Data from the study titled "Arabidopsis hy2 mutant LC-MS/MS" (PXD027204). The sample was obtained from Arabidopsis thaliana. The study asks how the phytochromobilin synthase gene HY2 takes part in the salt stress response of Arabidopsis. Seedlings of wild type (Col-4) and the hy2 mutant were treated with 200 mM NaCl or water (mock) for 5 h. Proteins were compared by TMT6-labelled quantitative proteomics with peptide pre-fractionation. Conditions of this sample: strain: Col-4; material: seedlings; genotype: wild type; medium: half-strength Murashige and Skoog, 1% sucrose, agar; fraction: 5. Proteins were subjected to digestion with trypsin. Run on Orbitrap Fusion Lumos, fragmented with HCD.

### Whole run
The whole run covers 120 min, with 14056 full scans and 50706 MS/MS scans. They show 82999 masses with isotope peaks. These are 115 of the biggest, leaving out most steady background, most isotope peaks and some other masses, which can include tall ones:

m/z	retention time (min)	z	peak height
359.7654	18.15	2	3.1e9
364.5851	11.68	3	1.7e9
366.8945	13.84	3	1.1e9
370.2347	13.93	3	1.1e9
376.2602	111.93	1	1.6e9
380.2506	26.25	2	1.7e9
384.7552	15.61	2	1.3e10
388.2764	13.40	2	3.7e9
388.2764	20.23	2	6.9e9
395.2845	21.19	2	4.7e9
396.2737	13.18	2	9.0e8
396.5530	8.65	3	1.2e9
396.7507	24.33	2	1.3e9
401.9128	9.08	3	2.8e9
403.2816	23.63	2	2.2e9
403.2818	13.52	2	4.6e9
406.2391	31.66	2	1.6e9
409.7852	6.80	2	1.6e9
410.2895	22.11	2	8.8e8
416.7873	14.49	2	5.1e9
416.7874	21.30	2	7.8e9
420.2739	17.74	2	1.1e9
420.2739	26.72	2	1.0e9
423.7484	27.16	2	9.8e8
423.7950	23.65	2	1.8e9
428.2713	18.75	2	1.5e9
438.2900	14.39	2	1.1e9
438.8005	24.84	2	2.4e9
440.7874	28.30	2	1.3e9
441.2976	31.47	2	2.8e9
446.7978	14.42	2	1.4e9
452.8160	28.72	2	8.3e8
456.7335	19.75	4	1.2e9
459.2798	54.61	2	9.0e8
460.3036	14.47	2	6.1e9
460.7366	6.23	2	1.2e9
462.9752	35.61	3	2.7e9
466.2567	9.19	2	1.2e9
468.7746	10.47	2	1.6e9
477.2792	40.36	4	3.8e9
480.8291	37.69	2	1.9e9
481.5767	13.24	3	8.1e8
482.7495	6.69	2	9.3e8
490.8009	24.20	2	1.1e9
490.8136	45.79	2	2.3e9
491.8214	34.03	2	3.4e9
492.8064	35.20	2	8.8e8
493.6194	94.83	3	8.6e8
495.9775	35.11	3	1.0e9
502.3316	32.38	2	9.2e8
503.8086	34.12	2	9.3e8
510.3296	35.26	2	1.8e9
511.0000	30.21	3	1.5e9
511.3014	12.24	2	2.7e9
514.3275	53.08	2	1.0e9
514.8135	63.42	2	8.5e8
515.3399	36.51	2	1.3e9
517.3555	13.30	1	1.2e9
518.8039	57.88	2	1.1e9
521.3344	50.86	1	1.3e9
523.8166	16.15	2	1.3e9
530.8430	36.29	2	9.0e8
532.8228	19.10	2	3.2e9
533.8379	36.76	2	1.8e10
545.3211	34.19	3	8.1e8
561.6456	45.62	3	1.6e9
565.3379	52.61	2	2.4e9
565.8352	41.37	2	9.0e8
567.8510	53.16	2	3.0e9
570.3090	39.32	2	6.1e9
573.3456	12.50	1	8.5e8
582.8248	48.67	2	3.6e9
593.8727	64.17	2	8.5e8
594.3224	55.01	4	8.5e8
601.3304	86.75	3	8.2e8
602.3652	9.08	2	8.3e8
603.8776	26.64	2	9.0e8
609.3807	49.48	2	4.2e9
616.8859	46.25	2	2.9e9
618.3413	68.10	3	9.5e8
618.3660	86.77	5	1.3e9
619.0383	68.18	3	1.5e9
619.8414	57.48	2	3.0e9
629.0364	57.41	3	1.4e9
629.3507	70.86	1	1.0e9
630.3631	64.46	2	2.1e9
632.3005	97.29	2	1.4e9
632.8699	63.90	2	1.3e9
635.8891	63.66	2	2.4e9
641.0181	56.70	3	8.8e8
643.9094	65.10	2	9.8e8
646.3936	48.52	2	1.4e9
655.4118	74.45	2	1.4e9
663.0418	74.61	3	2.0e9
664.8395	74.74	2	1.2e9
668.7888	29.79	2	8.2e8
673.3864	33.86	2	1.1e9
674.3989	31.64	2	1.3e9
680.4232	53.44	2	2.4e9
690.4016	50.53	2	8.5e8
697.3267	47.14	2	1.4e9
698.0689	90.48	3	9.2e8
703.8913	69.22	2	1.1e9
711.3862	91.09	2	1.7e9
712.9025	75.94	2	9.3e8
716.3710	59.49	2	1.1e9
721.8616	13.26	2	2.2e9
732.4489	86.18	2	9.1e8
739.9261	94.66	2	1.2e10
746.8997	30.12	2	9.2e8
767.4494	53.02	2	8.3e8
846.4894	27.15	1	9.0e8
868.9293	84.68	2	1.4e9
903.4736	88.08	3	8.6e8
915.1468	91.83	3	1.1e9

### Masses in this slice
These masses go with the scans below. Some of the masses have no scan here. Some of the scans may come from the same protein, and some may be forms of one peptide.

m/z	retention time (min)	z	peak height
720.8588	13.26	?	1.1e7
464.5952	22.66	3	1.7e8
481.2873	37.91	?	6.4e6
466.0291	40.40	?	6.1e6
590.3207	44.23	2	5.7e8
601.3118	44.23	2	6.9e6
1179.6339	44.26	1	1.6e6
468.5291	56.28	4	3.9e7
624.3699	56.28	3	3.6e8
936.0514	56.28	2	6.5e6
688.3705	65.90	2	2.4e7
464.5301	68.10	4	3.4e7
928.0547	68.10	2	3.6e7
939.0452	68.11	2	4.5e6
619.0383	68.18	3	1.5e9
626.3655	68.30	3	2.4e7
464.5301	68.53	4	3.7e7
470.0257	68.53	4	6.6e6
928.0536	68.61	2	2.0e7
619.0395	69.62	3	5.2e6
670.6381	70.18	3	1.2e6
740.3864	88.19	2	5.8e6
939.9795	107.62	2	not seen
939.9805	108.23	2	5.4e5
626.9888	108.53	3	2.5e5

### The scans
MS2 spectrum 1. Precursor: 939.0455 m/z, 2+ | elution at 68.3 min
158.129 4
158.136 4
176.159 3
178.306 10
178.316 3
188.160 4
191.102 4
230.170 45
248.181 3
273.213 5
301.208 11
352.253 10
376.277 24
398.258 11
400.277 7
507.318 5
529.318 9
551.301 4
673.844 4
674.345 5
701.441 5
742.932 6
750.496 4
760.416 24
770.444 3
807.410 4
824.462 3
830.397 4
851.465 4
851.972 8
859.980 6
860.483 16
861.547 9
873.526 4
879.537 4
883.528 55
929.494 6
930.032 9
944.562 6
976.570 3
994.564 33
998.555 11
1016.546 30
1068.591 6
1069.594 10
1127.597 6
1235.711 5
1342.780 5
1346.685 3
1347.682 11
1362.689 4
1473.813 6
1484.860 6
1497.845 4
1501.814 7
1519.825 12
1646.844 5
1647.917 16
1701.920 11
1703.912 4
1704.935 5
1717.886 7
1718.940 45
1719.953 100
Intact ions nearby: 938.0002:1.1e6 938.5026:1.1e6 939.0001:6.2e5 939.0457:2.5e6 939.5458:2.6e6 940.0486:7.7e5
Assignment: no reliable match

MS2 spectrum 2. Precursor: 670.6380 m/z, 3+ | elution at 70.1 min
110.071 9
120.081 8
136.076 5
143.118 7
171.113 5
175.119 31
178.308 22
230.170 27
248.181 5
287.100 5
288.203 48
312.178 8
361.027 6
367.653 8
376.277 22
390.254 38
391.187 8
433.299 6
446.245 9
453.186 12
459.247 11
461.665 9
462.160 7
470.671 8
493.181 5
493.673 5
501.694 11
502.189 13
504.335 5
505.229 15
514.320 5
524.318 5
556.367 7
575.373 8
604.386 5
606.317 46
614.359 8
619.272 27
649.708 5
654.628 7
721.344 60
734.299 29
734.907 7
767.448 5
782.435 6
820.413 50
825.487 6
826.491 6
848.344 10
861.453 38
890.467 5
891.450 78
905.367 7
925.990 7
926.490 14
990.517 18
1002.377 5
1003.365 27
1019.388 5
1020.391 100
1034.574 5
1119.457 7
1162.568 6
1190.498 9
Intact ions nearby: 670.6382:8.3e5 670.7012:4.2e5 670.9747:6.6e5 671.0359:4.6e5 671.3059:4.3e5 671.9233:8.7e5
Assignment: (tmt)-C(cam)N(deam)NDNGDVAVDFFHR (near certain)
Protein: Beta-glucosidase 23 (BGLU23, Q9SR37)
Peak annotations: 110.071 is imm(H), 120.081 is imm(F), 143.118 is int(VA-CO), 171.113 is int(VA), 175.119 is y1, 230.170 is intact tag, 287.100 is int(DNG), 312.178 is y2, 459.247 is y3, 505.229 is b2, 606.317 is y4, 619.272 is b3, 721.344 is y5, 734.299 is b4, 820.413 is y6, 848.344 is b5, 891.450 is y7, 905.367 is b6, 990.517 is y8, 1002.377 is b7-H2O, 1003.365 is b7-NH3, 1020.391 is b7, 1119.457 is b8, 1162.568 is y10, 1190.498 is b9

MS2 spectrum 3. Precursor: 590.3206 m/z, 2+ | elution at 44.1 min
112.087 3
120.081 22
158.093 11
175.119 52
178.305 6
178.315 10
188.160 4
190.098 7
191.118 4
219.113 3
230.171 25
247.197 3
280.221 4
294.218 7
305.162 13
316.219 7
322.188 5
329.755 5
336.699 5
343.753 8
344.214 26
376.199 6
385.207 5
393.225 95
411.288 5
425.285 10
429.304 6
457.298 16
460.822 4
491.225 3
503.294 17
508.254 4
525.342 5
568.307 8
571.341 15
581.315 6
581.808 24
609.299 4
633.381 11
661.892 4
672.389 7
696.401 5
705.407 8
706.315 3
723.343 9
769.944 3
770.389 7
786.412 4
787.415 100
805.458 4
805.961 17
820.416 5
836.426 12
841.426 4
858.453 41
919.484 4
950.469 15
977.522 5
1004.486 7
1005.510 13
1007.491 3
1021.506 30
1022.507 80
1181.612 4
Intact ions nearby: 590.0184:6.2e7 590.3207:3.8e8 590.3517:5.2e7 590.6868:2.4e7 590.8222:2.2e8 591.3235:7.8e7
Assignment: (tmt)-NLNTDAFR (near certain)
Protein: Beta-glucosidase 23 (BGLU23, Q9SR37) (or a close relative)
Peak annotations: 112.087 is imm(R-NH3), 120.081 is imm(F), 158.093 is y1-NH3, 175.119 is y1, 191.118 is int(AF-CO), 219.113 is int(AF), 230.171 is intact tag, 305.162 is y2-NH3, 316.219 is a1, 322.188 is y2, 344.214 is b1, 376.199 is y3-NH3, 393.225 is y3, 429.304 is a2, 457.298 is b2, 491.225 is y4-NH3, 508.254 is y4, 571.341 is b3, 581.315 is precursor-H2O 2+, 581.808 is precursor-NH3 2+, 609.299 is y5, 672.389 is b4, 706.315 is y6-NH3, 723.343 is y6, 770.389 is b5-NH3, 787.415 is b5, 836.426 is y7, 841.426 is b6-NH3, 858.453 is b6
Likely interfering peptide: (tmt)-K(tmt)VYVTTDGSAIR (3+, m/z 590.02): 503.294 is y5, 820.416 is y8, 919.484 is y9, 1181.612 is y11

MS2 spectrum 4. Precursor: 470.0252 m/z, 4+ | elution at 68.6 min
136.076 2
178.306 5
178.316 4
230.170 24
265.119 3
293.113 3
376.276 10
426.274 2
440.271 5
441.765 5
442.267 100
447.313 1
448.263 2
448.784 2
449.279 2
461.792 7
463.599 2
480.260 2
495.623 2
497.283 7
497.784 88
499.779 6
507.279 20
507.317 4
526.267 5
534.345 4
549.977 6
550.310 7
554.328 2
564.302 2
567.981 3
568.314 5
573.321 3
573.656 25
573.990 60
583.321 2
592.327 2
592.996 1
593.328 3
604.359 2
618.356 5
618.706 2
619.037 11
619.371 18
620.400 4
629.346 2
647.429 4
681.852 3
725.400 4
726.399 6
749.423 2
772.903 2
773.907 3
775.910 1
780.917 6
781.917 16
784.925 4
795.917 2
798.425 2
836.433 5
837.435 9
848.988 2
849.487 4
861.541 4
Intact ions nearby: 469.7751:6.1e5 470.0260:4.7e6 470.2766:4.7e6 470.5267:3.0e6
Assignment: not identified

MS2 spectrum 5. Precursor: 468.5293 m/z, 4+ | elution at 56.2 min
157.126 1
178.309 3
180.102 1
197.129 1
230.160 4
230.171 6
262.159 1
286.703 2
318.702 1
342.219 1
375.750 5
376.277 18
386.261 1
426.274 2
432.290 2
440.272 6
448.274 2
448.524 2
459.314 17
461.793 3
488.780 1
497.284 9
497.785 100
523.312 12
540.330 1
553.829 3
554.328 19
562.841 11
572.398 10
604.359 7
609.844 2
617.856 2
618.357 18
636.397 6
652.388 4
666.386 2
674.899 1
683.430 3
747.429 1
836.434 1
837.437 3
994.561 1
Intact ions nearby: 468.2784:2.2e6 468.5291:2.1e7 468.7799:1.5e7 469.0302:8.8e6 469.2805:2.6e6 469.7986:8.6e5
Assignment: (tmt)-YK(tmt)EDIQLM(ox)K(tmt) (near certain)
Protein: Beta-glucosidase 23 (BGLU23, Q9SR37) (or a close relative)
Peak annotations: 230.160 is y2-CH4SO 2+, 230.171 is intact tag, 262.159 is y2 2+, 286.703 is y3-CH4SO 2+, 318.702 is y3 2+, 375.750 is b2 2+, 376.277 is y1, 440.272 is b3 2+, 459.314 is y2-CH4SO, 488.780 is b4-H2O 2+, 497.785 is b4 2+, 523.312 is y2, 554.328 is b5 2+, 572.398 is y3-CH4SO, 609.844 is b6-NH3 2+, 618.357 is b6 2+, 636.397 is y3, 666.386 is b7-NH3 2+, 674.899 is b7 2+, 747.429 is y4-NH3, 994.561 is b4

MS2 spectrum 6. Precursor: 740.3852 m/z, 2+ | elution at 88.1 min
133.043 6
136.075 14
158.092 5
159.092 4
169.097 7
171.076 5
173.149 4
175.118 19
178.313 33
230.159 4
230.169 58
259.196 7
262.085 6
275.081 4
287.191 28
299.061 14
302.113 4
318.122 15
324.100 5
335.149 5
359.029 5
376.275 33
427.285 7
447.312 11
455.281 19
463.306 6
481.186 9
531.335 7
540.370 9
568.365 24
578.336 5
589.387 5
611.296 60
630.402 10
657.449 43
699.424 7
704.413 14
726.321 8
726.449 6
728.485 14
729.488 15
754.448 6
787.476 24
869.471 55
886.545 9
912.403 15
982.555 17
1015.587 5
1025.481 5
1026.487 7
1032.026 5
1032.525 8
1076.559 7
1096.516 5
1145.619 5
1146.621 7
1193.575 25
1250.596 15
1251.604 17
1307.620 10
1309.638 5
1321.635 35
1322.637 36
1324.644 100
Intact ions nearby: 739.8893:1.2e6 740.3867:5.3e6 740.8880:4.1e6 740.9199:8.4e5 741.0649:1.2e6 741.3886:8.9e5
Assignment: (tmt)-GPALWDIYC(cam)R (near certain)
Protein: Beta-glucosidase 23 (BGLU23, Q9SR37) (or a close relative)
Peak annotations: 133.043 is imm(C(cam)), 136.075 is imm(Y), 158.092 is y1-NH3, 159.092 is imm(W), 175.118 is y1, 230.169 is intact tag, 259.196 is a1, 287.191 is b1, 318.122 is y2-NH3, 335.149 is y2, 427.285 is a3, 455.281 is b3, 481.186 is y3-NH3, 540.370 is a4, 568.365 is b4, 611.296 is y4, 726.321 is y5, 726.449 is a5, 754.448 is b5, 869.471 is b6, 912.403 is y6, 982.555 is b7, 1025.481 is y7, 1096.516 is y8, 1145.619 is b8, 1193.575 is y9

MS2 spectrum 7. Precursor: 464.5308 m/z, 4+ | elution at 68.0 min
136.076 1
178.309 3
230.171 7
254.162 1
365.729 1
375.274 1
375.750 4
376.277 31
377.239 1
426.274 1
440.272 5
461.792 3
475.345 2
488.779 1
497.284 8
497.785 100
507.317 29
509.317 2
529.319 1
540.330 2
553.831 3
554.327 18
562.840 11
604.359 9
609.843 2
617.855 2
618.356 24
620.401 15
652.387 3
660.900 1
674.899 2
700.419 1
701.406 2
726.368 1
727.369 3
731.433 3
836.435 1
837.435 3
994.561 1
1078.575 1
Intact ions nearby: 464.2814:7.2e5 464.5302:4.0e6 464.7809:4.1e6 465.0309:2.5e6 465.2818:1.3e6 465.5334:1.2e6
Compared with scan 5, the neutral mass is about 15.99 Da lighter. Recurring here: scan 5's b2 2+, b3 2+, b4, b4 2+, b5 2+, b6 2+, b7 2+ and y1. Shifted by that mass, divided by the ion's charge: scan 5's y2 to 507.317, y2 2+ to 254.162, y3 to 620.401.
Assignment: (tmt)-YK(tmt)EDIQLMK(tmt) (near certain)
Protein: Beta-glucosidase 23 (BGLU23, Q9SR37) (or a close relative)
Peak annotations: 136.076 is imm(Y), 230.171 is intact tag, 254.162 is y2 2+, 375.750 is b2 2+, 376.277 is y1, 440.272 is b3 2+, 497.785 is b4 2+, 507.317 is y2, 554.327 is b5 2+, 609.843 is b6-NH3 2+, 618.356 is b6 2+, 620.401 is y3, 674.899 is b7 2+, 731.433 is y4-NH3, 994.561 is b4

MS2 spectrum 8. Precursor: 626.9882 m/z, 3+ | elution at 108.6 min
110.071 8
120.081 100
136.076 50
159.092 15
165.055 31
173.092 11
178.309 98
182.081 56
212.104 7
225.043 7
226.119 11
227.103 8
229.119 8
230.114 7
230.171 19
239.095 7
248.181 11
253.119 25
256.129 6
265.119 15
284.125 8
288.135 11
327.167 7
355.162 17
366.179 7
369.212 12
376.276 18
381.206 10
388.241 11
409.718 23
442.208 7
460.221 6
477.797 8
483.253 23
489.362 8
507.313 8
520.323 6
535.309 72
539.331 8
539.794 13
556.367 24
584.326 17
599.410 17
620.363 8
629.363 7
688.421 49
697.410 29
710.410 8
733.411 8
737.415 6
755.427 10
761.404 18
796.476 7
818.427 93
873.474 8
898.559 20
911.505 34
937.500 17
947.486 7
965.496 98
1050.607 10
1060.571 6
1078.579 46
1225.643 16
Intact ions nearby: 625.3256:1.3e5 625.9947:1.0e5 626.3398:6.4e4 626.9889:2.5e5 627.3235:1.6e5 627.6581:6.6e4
Assignment: (tmt)-ASFPEGFLFGTATAAY (near certain)
Protein: Beta-glucosidase 23 (BGLU23, Q9SR37)
Peak annotations: 120.081 is imm(F), 136.076 is imm(Y), 173.092 is int(TA), 182.081 is y1, 212.104 is int(GTA-H2O), 227.103 is int(PE), 230.114 is int(GTA), 230.171 is intact tag, 253.119 is y2, 284.125 is int(PEG), 388.241 is b2, 507.313 is a3, 535.309 is b3, 733.411 is a5, 761.404 is b5, 818.427 is b6, 937.500 is a7, 947.486 is b7-H2O, 965.496 is b7, 1060.571 is b8-H2O, 1078.579 is b8, 1225.643 is b9

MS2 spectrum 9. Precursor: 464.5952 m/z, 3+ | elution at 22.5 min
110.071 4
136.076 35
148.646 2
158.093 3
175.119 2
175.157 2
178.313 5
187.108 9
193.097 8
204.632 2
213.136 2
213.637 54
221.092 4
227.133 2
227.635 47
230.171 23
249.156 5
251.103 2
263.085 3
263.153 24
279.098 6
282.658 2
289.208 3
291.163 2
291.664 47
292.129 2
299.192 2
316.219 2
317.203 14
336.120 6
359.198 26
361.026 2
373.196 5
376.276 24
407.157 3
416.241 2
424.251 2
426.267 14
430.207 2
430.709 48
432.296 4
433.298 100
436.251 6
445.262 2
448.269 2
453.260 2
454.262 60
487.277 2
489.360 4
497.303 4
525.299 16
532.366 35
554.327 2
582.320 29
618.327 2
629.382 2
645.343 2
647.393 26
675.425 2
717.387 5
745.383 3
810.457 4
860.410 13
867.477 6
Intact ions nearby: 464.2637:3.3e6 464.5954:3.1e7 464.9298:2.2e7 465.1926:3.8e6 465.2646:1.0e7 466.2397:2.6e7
Assignment: (tmt)-SHAGYDVGK(tmt) (near certain)
Protein: Beta-glucosidase 23 (BGLU23, Q9SR37)
Peak annotations: 110.071 is imm(H), 136.076 is imm(Y), 193.097 is int(GY-CO), 221.092 is int(GY), 227.635 is b2 2+, 230.171 is intact tag, 251.103 is int(YD-CO), 263.153 is b3 2+, 279.098 is int(YD), 282.658 is b4-H2O 2+, 289.208 is a1, 291.664 is b4 2+, 292.129 is int(AGY), 317.203 is b1, 336.120 is int(GYD), 359.198 is y8 3+, 373.196 is b5 2+, 376.276 is y1, 407.157 is int(AGYD), 426.267 is a2, 430.709 is b6 2+, 433.298 is y2, 436.251 is b2-H2O, 454.262 is b2, 497.303 is a3, 525.299 is b3, 532.366 is y3, 554.327 is a4, 582.320 is b4, 629.382 is y4-H2O, 647.393 is y4, 717.387 is a5, 745.383 is b5, 810.457 is y5, 860.410 is b6, 867.477 is y6

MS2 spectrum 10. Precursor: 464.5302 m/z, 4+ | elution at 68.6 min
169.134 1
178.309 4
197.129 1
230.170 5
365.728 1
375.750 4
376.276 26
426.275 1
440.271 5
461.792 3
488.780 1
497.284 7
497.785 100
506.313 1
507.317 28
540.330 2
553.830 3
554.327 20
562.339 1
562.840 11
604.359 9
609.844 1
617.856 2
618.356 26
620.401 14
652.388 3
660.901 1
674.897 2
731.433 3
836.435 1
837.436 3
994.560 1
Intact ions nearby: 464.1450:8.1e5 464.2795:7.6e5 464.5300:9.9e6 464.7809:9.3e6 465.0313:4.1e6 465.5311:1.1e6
Same precursor as scan 7. The peaks in common include that scan's b4, b4 2+, b5 2+, b6 2+, b7 2+, y1, y2 and y3.
Assignment: (tmt)-YK(tmt)EDIQLMK(tmt) (near certain)
Protein: Beta-glucosidase 23 (BGLU23, Q9SR37) (or a close relative)
Peak annotations: 230.170 is intact tag, 375.750 is b2 2+, 376.276 is y1, 440.271 is b3 2+, 497.785 is b4 2+, 507.317 is y2, 554.327 is b5 2+, 609.844 is b6-NH3 2+, 618.356 is b6 2+, 620.401 is y3, 674.897 is b7 2+, 731.433 is y4-NH3, 994.560 is b4

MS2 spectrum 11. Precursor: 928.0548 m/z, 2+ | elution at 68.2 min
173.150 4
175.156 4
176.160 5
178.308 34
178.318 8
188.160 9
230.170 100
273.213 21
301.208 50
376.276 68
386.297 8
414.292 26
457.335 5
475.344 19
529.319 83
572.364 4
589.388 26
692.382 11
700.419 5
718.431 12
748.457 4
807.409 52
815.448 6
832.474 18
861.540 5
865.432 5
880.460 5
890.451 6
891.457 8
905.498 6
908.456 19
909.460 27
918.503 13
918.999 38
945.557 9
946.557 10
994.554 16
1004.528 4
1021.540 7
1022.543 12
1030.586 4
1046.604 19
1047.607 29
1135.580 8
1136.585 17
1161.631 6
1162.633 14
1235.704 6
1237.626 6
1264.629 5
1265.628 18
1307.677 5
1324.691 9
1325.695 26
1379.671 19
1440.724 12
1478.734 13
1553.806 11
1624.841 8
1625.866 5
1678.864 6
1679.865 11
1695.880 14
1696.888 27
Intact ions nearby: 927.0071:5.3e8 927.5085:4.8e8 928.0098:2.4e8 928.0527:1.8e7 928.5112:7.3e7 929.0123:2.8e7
Assignment: (tmt)-YK(tmt)EDIQLMK(tmt) (very likely)
Protein: Beta-glucosidase 23 (BGLU23, Q9SR37) (or a close relative)
Peak annotations: 230.170 is intact tag, 376.276 is y1, 748.457 is y4, 861.540 is y5, 994.554 is b4, 1235.704 is b6
Likely interfering peptide: (tmt)-ALDYDTLNENVK(tmt) (2+, m/z 927.01): 414.292 is b2, 475.344 is y2, 529.319 is b3, 589.388 is y3, 692.382 is b4, 718.431 is y4, 807.409 is b5, 832.474 is y5, 908.456 is b6, 945.557 is y6, 1021.540 is b7, 1046.604 is y7, 1135.580 is b8, 1161.631 is y8, 1264.629 is b9, 1324.691 is y9

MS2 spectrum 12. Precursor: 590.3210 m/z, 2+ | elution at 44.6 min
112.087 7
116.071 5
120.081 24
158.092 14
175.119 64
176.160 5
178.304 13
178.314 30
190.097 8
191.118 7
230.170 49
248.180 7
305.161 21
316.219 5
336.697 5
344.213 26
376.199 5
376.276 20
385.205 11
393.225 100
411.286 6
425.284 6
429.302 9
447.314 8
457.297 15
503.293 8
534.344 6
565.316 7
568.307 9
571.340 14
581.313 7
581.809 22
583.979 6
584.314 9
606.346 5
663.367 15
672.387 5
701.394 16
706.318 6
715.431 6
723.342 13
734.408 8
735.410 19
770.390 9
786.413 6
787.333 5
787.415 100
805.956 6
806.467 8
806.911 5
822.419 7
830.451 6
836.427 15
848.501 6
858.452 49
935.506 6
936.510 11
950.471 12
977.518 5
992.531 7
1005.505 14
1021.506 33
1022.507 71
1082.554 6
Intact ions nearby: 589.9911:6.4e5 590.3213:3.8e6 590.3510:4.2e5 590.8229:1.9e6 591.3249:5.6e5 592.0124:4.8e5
Same precursor as scan 3. Shared peaks include that scan's b3, b4, b5, b6, y1, y3, y6 and y7.
Assignment: (tmt)-NLNTDAFR (near certain)
Protein: Beta-glucosidase 23 (BGLU23, Q9SR37) (or a close relative)
Peak annotations: 112.087 is imm(R-NH3), 120.081 is imm(F), 158.092 is y1-NH3, 175.119 is y1, 230.170 is intact tag, 305.161 is y2-NH3, 316.219 is a1, 344.213 is b1, 376.199 is y3-NH3, 393.225 is y3, 429.302 is a2, 457.297 is b2, 571.340 is b3, 581.313 is precursor-H2O 2+, 581.809 is precursor-NH3 2+, 672.387 is b4, 706.318 is y6-NH3, 723.342 is y6, 770.390 is b5-NH3, 787.415 is b5, 830.451 is a6, 836.427 is y7, 858.452 is b6

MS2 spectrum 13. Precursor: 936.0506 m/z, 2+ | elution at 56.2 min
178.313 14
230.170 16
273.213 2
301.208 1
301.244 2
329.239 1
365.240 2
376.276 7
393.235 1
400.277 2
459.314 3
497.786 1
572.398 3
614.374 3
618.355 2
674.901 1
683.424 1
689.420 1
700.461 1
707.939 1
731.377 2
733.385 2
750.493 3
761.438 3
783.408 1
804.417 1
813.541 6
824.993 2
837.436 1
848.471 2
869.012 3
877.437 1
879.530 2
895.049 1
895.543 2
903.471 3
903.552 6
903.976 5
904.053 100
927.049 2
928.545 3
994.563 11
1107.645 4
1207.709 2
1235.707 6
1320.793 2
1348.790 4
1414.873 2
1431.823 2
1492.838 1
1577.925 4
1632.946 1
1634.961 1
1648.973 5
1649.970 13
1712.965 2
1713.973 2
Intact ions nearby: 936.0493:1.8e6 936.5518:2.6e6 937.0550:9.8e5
Same neutral mass as scan 5, in a different charge state and at about the same time. Shared peaks include that scan's b4, b4 2+, b6 2+, b7 2+ and y1.
Assignment: (tmt)-YK(tmt)EDIQLM(ox)K(tmt) (near certain)
Protein: Beta-glucosidase 23 (BGLU23, Q9SR37) (or a close relative)
Peak annotations: 230.170 is intact tag, 365.240 is a1, 376.276 is y1, 393.235 is b1, 459.314 is y2-CH4SO, 497.786 is b4 2+, 572.398 is y3-CH4SO, 618.355 is b6 2+, 674.901 is b7 2+, 700.461 is y4-CH4SO, 750.493 is b2, 813.541 is y5-CH4SO, 879.530 is b3, 904.053 is precursor-CH4SO 2+, 927.049 is precursor-H2O 2+, 994.563 is b4, 1107.645 is b5, 1207.709 is a6, 1235.707 is b6, 1320.793 is a7, 1348.790 is b7, 1414.873 is y8-CH4SO, 1431.823 is b8-CH4SO

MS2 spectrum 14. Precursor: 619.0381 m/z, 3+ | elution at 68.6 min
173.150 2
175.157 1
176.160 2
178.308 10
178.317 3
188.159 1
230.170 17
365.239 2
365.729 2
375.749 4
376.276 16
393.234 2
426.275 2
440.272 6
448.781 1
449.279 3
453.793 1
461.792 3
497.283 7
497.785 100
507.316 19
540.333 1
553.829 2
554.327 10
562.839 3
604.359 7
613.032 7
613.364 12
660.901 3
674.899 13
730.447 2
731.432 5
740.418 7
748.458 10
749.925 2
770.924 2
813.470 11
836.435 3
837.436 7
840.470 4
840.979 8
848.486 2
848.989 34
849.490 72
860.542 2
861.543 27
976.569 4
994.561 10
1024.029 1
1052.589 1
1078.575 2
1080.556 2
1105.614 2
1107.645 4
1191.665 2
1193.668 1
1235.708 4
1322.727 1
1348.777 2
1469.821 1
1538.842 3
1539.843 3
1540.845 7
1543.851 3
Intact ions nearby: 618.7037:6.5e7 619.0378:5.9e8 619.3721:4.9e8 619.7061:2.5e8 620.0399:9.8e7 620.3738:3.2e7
The same neutral mass as scan 10, in a different charge state and at about the same time. Recurring here: that scan's b2 2+, b3 2+, b4, b4 2+, b5 2+, b7 2+, y1 and y2.
Assignment: (tmt)-YK(tmt)EDIQLMK(tmt) (near certain)
Protein: Beta-glucosidase 23 (BGLU23, Q9SR37) (or a close relative)
Peak annotations: 230.170 is intact tag, 365.239 is a1, 375.749 is b2 2+, 376.276 is y1, 393.234 is b1, 440.272 is b3 2+, 497.785 is b4 2+, 507.316 is y2, 554.327 is b5 2+, 613.032 is precursor-H2O 3+, 613.364 is precursor-NH3 3+, 674.899 is b7 2+, 730.447 is y4-H2O, 731.432 is y4-NH3, 740.418 is b8 2+, 748.458 is y4, 861.543 is y5, 976.569 is y6, 994.561 is b4, 1105.614 is y7, 1107.645 is b5, 1235.708 is b6, 1348.777 is b7

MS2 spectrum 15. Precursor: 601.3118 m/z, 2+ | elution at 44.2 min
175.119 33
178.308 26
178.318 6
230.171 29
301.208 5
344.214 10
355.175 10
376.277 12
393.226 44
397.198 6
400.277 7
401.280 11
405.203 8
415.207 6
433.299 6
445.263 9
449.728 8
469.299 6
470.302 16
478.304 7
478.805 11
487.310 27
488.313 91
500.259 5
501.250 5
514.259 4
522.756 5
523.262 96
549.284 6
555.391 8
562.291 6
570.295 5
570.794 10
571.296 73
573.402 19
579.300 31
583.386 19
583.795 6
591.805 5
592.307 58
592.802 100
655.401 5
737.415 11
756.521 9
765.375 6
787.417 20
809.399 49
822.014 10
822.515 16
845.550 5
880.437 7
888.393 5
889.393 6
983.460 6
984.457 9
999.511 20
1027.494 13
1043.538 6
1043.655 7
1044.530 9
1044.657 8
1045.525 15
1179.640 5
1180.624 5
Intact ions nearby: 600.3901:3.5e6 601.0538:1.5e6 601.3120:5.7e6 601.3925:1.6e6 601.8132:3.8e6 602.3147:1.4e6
Against scan 12, this peptide measures about 21.98 Da heavier. The peaks in common include that scan's b1, y1 and y3. Moved by the same mass: scan 12's b5 to 809.399, b6 to 880.437.
Assignment: (tmt)-NLNTDAFR with a sodium ion in place of a proton (+21.982 Da); the site is not settled (very likely)
Protein: Beta-glucosidase 23 (BGLU23, Q9SR37) (or a close relative)
Peak annotations: 175.119 is y1, 230.171 is intact tag, 344.214 is b1, 393.226 is y3, 592.307 is precursor-H2O 2+, 592.802 is precursor-NH3 2+, 809.399 is b5, 880.437 is b6

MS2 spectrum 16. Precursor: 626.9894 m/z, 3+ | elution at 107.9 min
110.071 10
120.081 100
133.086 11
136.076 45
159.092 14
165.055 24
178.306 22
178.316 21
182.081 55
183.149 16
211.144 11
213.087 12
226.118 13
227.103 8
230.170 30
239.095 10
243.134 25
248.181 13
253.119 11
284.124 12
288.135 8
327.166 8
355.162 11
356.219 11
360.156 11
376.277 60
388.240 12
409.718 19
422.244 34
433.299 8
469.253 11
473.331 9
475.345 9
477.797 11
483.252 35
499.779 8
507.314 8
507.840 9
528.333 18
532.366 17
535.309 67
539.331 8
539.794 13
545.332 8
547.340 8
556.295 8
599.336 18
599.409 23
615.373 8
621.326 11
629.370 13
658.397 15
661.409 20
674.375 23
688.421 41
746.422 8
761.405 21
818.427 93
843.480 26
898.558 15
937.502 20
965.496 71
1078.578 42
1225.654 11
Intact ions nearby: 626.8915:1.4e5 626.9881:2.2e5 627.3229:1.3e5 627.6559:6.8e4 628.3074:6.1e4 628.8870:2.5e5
The same precursor as scan 8. The peaks in common include that scan's b3, b5, b6, b7, b8, b9, y1 and y2.
Assignment: (tmt)-ASFPEGFLFGTATAAY (near certain)
Protein: Beta-glucosidase 23 (BGLU23, Q9SR37)
Peak annotations: 120.081 is imm(F), 136.076 is imm(Y), 182.081 is y1, 230.170 is intact tag, 253.119 is y2, 284.124 is int(PEG), 388.240 is b2, 507.314 is a3, 535.309 is b3, 761.405 is b5, 818.427 is b6, 937.502 is a7, 965.496 is b7, 1078.578 is b8, 1225.654 is b9

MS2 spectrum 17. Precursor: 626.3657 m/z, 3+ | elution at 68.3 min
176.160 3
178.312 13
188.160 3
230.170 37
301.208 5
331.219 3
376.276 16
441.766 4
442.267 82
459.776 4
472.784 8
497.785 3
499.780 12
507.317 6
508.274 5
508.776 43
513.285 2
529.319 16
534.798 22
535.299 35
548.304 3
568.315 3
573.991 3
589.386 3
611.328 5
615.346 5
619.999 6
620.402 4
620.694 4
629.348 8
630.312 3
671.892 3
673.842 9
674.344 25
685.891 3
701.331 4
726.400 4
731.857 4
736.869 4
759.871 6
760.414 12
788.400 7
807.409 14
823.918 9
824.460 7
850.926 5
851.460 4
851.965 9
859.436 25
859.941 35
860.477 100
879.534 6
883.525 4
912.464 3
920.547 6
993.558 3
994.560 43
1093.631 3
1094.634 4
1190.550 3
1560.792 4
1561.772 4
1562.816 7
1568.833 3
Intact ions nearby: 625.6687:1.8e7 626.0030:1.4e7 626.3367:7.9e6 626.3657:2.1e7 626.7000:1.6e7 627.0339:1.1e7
Assignment: no confident match

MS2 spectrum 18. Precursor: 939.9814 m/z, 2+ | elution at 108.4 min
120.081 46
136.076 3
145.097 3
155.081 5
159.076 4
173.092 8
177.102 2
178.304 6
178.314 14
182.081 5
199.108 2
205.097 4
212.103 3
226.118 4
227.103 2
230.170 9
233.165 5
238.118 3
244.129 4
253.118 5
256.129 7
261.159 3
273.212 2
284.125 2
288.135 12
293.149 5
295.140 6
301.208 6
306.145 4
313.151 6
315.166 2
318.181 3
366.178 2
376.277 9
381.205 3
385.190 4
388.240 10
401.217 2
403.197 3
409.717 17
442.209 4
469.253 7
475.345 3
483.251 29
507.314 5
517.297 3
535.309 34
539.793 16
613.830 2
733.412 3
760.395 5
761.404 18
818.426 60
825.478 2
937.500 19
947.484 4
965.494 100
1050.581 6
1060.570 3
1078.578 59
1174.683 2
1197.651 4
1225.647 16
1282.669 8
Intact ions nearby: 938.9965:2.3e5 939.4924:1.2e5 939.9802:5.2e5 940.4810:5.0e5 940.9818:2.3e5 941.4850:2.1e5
Same neutral mass as scan 16, at another charge and at about the same time. Shared peaks include scan 16's b3, b5, b6, b7, b8, b9, y1 and y2.
Assignment: (tmt)-ASFPEGFLFGTATAAY (near certain)
Protein: Beta-glucosidase 23 (BGLU23, Q9SR37)
Peak annotations: 120.081 is imm(F), 136.076 is imm(Y), 145.097 is int(TA-CO), 155.081 is int(TA-H2O), 159.076 is int(GT), 173.092 is int(TA), 177.102 is int(GF-CO), 182.081 is y1, 199.108 is int(PE-CO), 205.097 is int(GF), 226.118 is int(ATA-H2O), 227.103 is int(PE), 230.170 is intact tag, 233.165 is int(FL-CO), 244.129 is int(ATA), 253.118 is y2, 261.159 is int(FL), 273.212 is a1, 284.125 is int(PEG), 301.208 is b1, 306.145 is y3-H2O, 315.166 is int(ATAA), 318.181 is int(GFL), 388.240 is b2, 507.314 is a3, 517.297 is b3-H2O, 535.309 is b3, 733.412 is a5, 761.404 is b5, 818.426 is b6, 937.500 is a7, 947.484 is b7-H2O, 965.494 is b7, 1050.581 is a8, 1060.570 is b8-H2O, 1078.578 is b8, 1197.651 is a9, 1225.647 is b9, 1282.669 is b10

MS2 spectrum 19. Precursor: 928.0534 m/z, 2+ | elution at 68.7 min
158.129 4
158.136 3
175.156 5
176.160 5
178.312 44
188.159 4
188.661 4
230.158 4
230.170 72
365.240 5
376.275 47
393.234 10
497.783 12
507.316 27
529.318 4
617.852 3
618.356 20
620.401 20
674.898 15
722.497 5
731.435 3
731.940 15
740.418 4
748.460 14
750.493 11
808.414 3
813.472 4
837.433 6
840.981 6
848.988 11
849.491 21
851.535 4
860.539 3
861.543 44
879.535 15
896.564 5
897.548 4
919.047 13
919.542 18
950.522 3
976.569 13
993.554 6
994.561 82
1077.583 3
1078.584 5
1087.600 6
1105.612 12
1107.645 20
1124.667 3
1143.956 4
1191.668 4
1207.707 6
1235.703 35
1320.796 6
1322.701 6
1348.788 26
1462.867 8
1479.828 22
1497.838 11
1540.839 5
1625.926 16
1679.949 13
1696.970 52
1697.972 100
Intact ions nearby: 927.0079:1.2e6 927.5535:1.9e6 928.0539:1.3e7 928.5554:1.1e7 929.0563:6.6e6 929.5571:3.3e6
The same neutral mass as scan 14, at another charge and at about the same time. Shared peaks include that scan's b7 2+, b8 2+, y1, y2, y4, y5, y6 and y7.
Assignment: (tmt)-YK(tmt)EDIQLMK(tmt) (near certain)
Protein: Beta-glucosidase 23 (BGLU23, Q9SR37) (or a close relative)
Peak annotations: 230.170 is intact tag, 365.240 is a1, 376.275 is y1, 393.234 is b1, 497.783 is b4 2+, 507.316 is y2, 618.356 is b6 2+, 620.401 is y3, 674.898 is b7 2+, 722.497 is a2, 731.435 is y4-NH3, 731.940 is y8 2+, 740.418 is b8 2+, 748.460 is y4, 750.493 is b2, 851.535 is a3, 861.543 is y5, 879.535 is b3, 919.047 is precursor-H2O 2+, 919.542 is precursor-NH3 2+, 976.569 is y6, 994.561 is b4, 1087.600 is y7-H2O, 1105.612 is y7, 1107.645 is b5, 1207.707 is a6, 1235.703 is b6, 1320.796 is a7, 1348.788 is b7, 1462.867 is y8, 1479.828 is b8

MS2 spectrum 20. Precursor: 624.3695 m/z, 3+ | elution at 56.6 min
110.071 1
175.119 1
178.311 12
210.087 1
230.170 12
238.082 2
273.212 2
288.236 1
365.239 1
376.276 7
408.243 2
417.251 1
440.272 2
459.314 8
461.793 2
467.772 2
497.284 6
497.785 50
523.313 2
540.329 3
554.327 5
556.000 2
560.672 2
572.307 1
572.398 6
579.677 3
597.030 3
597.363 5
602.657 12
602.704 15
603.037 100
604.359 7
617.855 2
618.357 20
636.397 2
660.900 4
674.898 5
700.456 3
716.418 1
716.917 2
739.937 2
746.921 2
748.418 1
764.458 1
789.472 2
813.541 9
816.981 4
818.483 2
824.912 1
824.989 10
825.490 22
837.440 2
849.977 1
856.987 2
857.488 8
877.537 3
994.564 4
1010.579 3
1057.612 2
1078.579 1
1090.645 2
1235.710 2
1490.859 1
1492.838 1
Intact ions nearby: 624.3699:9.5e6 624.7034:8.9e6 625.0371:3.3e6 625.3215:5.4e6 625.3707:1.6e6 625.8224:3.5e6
Same neutral mass as scan 13, at another charge and at about the same time. Recurring here: scan 13's b4, b4 2+, b6, b6 2+, b7 2+ and y1.
Assignment: (tmt)-YK(tmt)EDIQLM(ox)K(tmt) (near certain)
Protein: Beta-glucosidase 23 (BGLU23, Q9SR37) (or a close relative)
Peak annotations: 230.170 is intact tag, 365.239 is a1, 376.276 is y1, 440.272 is b3 2+, 459.314 is y2-CH4SO, 497.785 is b4 2+, 523.313 is y2, 554.327 is b5 2+, 572.398 is y3-CH4SO, 603.037 is precursor-CH4SO 3+, 618.357 is b6 2+, 636.397 is y3, 674.898 is b7 2+, 700.456 is y4-CH4SO, 739.937 is y8 2+, 748.418 is b8 2+, 764.458 is y4, 813.541 is y5-CH4SO, 877.537 is y5, 994.564 is b4, 1057.612 is y7-CH4SO, 1235.710 is b6

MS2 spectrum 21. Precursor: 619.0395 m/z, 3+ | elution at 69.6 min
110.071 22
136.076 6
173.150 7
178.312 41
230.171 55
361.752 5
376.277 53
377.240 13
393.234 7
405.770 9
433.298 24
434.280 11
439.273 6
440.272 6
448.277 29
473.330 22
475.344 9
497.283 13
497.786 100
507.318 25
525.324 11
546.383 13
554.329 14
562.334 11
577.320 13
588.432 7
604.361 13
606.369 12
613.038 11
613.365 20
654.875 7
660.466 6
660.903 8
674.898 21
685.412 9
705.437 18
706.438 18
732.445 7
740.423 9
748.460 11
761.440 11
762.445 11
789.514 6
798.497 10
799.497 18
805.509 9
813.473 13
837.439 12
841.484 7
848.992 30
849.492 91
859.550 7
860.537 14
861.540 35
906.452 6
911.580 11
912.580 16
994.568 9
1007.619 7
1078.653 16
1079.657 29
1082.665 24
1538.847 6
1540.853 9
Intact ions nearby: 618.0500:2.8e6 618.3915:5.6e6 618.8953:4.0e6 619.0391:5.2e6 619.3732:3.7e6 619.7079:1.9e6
Same neutral mass as scan 11, in a different charge state. Recurring here: scan 11's b4, y1, y4 and y5.
Assignment: (tmt)-YK(tmt)EDIQLMK(tmt) (near certain)
Protein: Beta-glucosidase 23 (BGLU23, Q9SR37) (or a close relative)
Peak annotations: 136.076 is imm(Y), 230.171 is intact tag, 376.277 is y1, 393.234 is b1, 440.272 is b3 2+, 497.786 is b4 2+, 507.318 is y2, 554.329 is b5 2+, 613.038 is precursor-H2O 3+, 613.365 is precursor-NH3 3+, 674.898 is b7 2+, 740.423 is b8 2+, 748.460 is y4, 861.540 is y5, 994.568 is b4
Likely interfering peptide: (tmt)-FAEALVK(tmt) (2+, m/z 618.39): 448.277 is b2, 475.344 is y2, 577.320 is b3, 588.432 is y3, 761.440 is b5, 859.550 is y6

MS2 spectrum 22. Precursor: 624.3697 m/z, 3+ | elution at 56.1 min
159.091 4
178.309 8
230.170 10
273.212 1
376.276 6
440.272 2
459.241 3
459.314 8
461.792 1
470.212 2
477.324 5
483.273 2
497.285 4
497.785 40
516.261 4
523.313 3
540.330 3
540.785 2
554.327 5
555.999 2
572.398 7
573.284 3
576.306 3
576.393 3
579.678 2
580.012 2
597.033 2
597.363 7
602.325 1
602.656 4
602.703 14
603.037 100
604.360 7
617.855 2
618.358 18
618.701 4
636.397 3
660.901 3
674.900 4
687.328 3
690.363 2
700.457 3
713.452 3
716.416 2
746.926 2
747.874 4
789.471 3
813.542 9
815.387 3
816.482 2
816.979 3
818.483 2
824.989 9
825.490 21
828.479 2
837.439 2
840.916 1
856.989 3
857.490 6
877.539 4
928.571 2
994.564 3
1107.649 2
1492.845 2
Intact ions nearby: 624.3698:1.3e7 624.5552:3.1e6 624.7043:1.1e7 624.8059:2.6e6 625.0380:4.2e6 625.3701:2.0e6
The same precursor as scan 20. Shared peaks include scan 20's b4 2+, b5 2+, b6 2+, b7 2+, y1, y2, y3 and y5.
Assignment: (tmt)-YK(tmt)EDIQLM(ox)K(tmt) (near certain)
Protein: Beta-glucosidase 23 (BGLU23, Q9SR37) (or a close relative)
Peak annotations: 230.170 is intact tag, 376.276 is y1, 440.272 is b3 2+, 459.314 is y2-CH4SO, 497.785 is b4 2+, 523.313 is y2, 554.327 is b5 2+, 572.398 is y3-CH4SO, 603.037 is precursor-CH4SO 3+, 618.358 is b6 2+, 618.701 is precursor-NH3 3+, 636.397 is y3, 674.900 is b7 2+, 700.457 is y4-CH4SO, 813.542 is y5-CH4SO, 877.539 is y5, 928.571 is y6-CH4SO, 994.564 is b4, 1107.649 is b5

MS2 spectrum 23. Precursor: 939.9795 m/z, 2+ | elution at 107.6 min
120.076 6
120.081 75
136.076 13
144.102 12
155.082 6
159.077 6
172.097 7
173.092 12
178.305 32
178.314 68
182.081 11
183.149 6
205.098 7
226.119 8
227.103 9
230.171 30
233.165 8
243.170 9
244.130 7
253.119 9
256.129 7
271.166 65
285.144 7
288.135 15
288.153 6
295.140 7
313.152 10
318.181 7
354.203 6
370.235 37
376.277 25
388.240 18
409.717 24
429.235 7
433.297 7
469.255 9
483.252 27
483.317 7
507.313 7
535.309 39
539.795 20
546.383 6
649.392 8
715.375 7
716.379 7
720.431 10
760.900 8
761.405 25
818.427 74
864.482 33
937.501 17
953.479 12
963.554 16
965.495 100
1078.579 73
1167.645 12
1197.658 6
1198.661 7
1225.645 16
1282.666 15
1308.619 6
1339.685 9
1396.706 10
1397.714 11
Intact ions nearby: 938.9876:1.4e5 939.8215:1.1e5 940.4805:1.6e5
The same neutral mass as scan 8, in a different charge state. Shared peaks include scan 8's b3, b5, b6, b7, b8, b9, y1 and y2.
Assignment: (tmt)-ASFPEGFLFGTATAAY (near certain)
Protein: Beta-glucosidase 23 (BGLU23, Q9SR37)
Peak annotations: 120.081 is imm(F), 136.076 is imm(Y), 155.082 is int(TA-H2O), 159.077 is int(GT), 173.092 is int(TA), 182.081 is y1, 205.098 is int(GF), 226.119 is int(ATA-H2O), 227.103 is int(PE), 230.171 is intact tag, 244.130 is int(ATA), 253.119 is y2, 318.181 is int(GFL), 388.240 is b2, 507.313 is a3, 535.309 is b3, 761.405 is b5, 818.427 is b6, 937.501 is a7, 965.495 is b7, 1078.579 is b8, 1197.658 is a9, 1198.661 is a9 M+1, 1225.645 is b9, 1282.666 is b10

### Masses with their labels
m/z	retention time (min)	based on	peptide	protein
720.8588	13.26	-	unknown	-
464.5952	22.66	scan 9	(tmt)-SHAGYDVGK(tmt)	BGLU23
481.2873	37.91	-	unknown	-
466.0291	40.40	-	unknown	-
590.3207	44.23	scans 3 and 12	(tmt)-NLNTDAFR	BGLU23 (or a close relative)
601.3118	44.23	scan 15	(tmt)-NLNTDAFR with a sodium ion in place of a proton (+21.982 Da) (unlocalised)	BGLU23 (or a close relative)
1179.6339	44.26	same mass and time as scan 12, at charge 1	(tmt)-NLNTDAFR	BGLU23 (or a close relative)
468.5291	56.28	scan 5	(tmt)-YK(tmt)EDIQLM(ox)K(tmt)	BGLU23 (or a close relative)
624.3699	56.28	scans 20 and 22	(tmt)-YK(tmt)EDIQLM(ox)K(tmt)	BGLU23 (or a close relative)
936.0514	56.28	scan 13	(tmt)-YK(tmt)EDIQLM(ox)K(tmt)	BGLU23 (or a close relative)
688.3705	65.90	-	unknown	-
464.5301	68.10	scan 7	(tmt)-YK(tmt)EDIQLMK(tmt)	BGLU23 (or a close relative)
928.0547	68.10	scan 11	(tmt)-YK(tmt)EDIQLMK(tmt)	BGLU23 (or a close relative)
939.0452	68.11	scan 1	unknown	-
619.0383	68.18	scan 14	(tmt)-YK(tmt)EDIQLMK(tmt)	BGLU23 (or a close relative)
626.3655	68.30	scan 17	unknown	-
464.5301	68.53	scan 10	(tmt)-YK(tmt)EDIQLMK(tmt)	BGLU23 (or a close relative)
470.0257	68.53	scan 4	unknown	-
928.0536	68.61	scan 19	(tmt)-YK(tmt)EDIQLMK(tmt)	BGLU23 (or a close relative)
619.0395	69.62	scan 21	(tmt)-YK(tmt)EDIQLMK(tmt)	BGLU23 (or a close relative)
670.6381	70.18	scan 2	(tmt)-C(cam)N(deam)NDNGDVAVDFFHR	BGLU23
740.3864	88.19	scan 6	(tmt)-GPALWDIYC(cam)R	BGLU23 (or a close relative)
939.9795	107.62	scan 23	(tmt)-ASFPEGFLFGTATAAY	BGLU23
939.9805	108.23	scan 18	(tmt)-ASFPEGFLFGTATAAY	BGLU23
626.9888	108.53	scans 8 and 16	(tmt)-ASFPEGFLFGTATAAY	BGLU23

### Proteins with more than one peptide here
- Scans 2, 3, 5, 6, 7, 8, 9, 10, 11, 12, 13, 14, 15, 16, 18, 19, 20, 21, 22 and 23: 6 peptides of Beta-glucosidase 23 (BGLU23, Q9SR37). These scans cover residues 38-53, 65-74, 80-111 and 208-216 of its 524 residues. 3 of the peptides could also come from a close relative.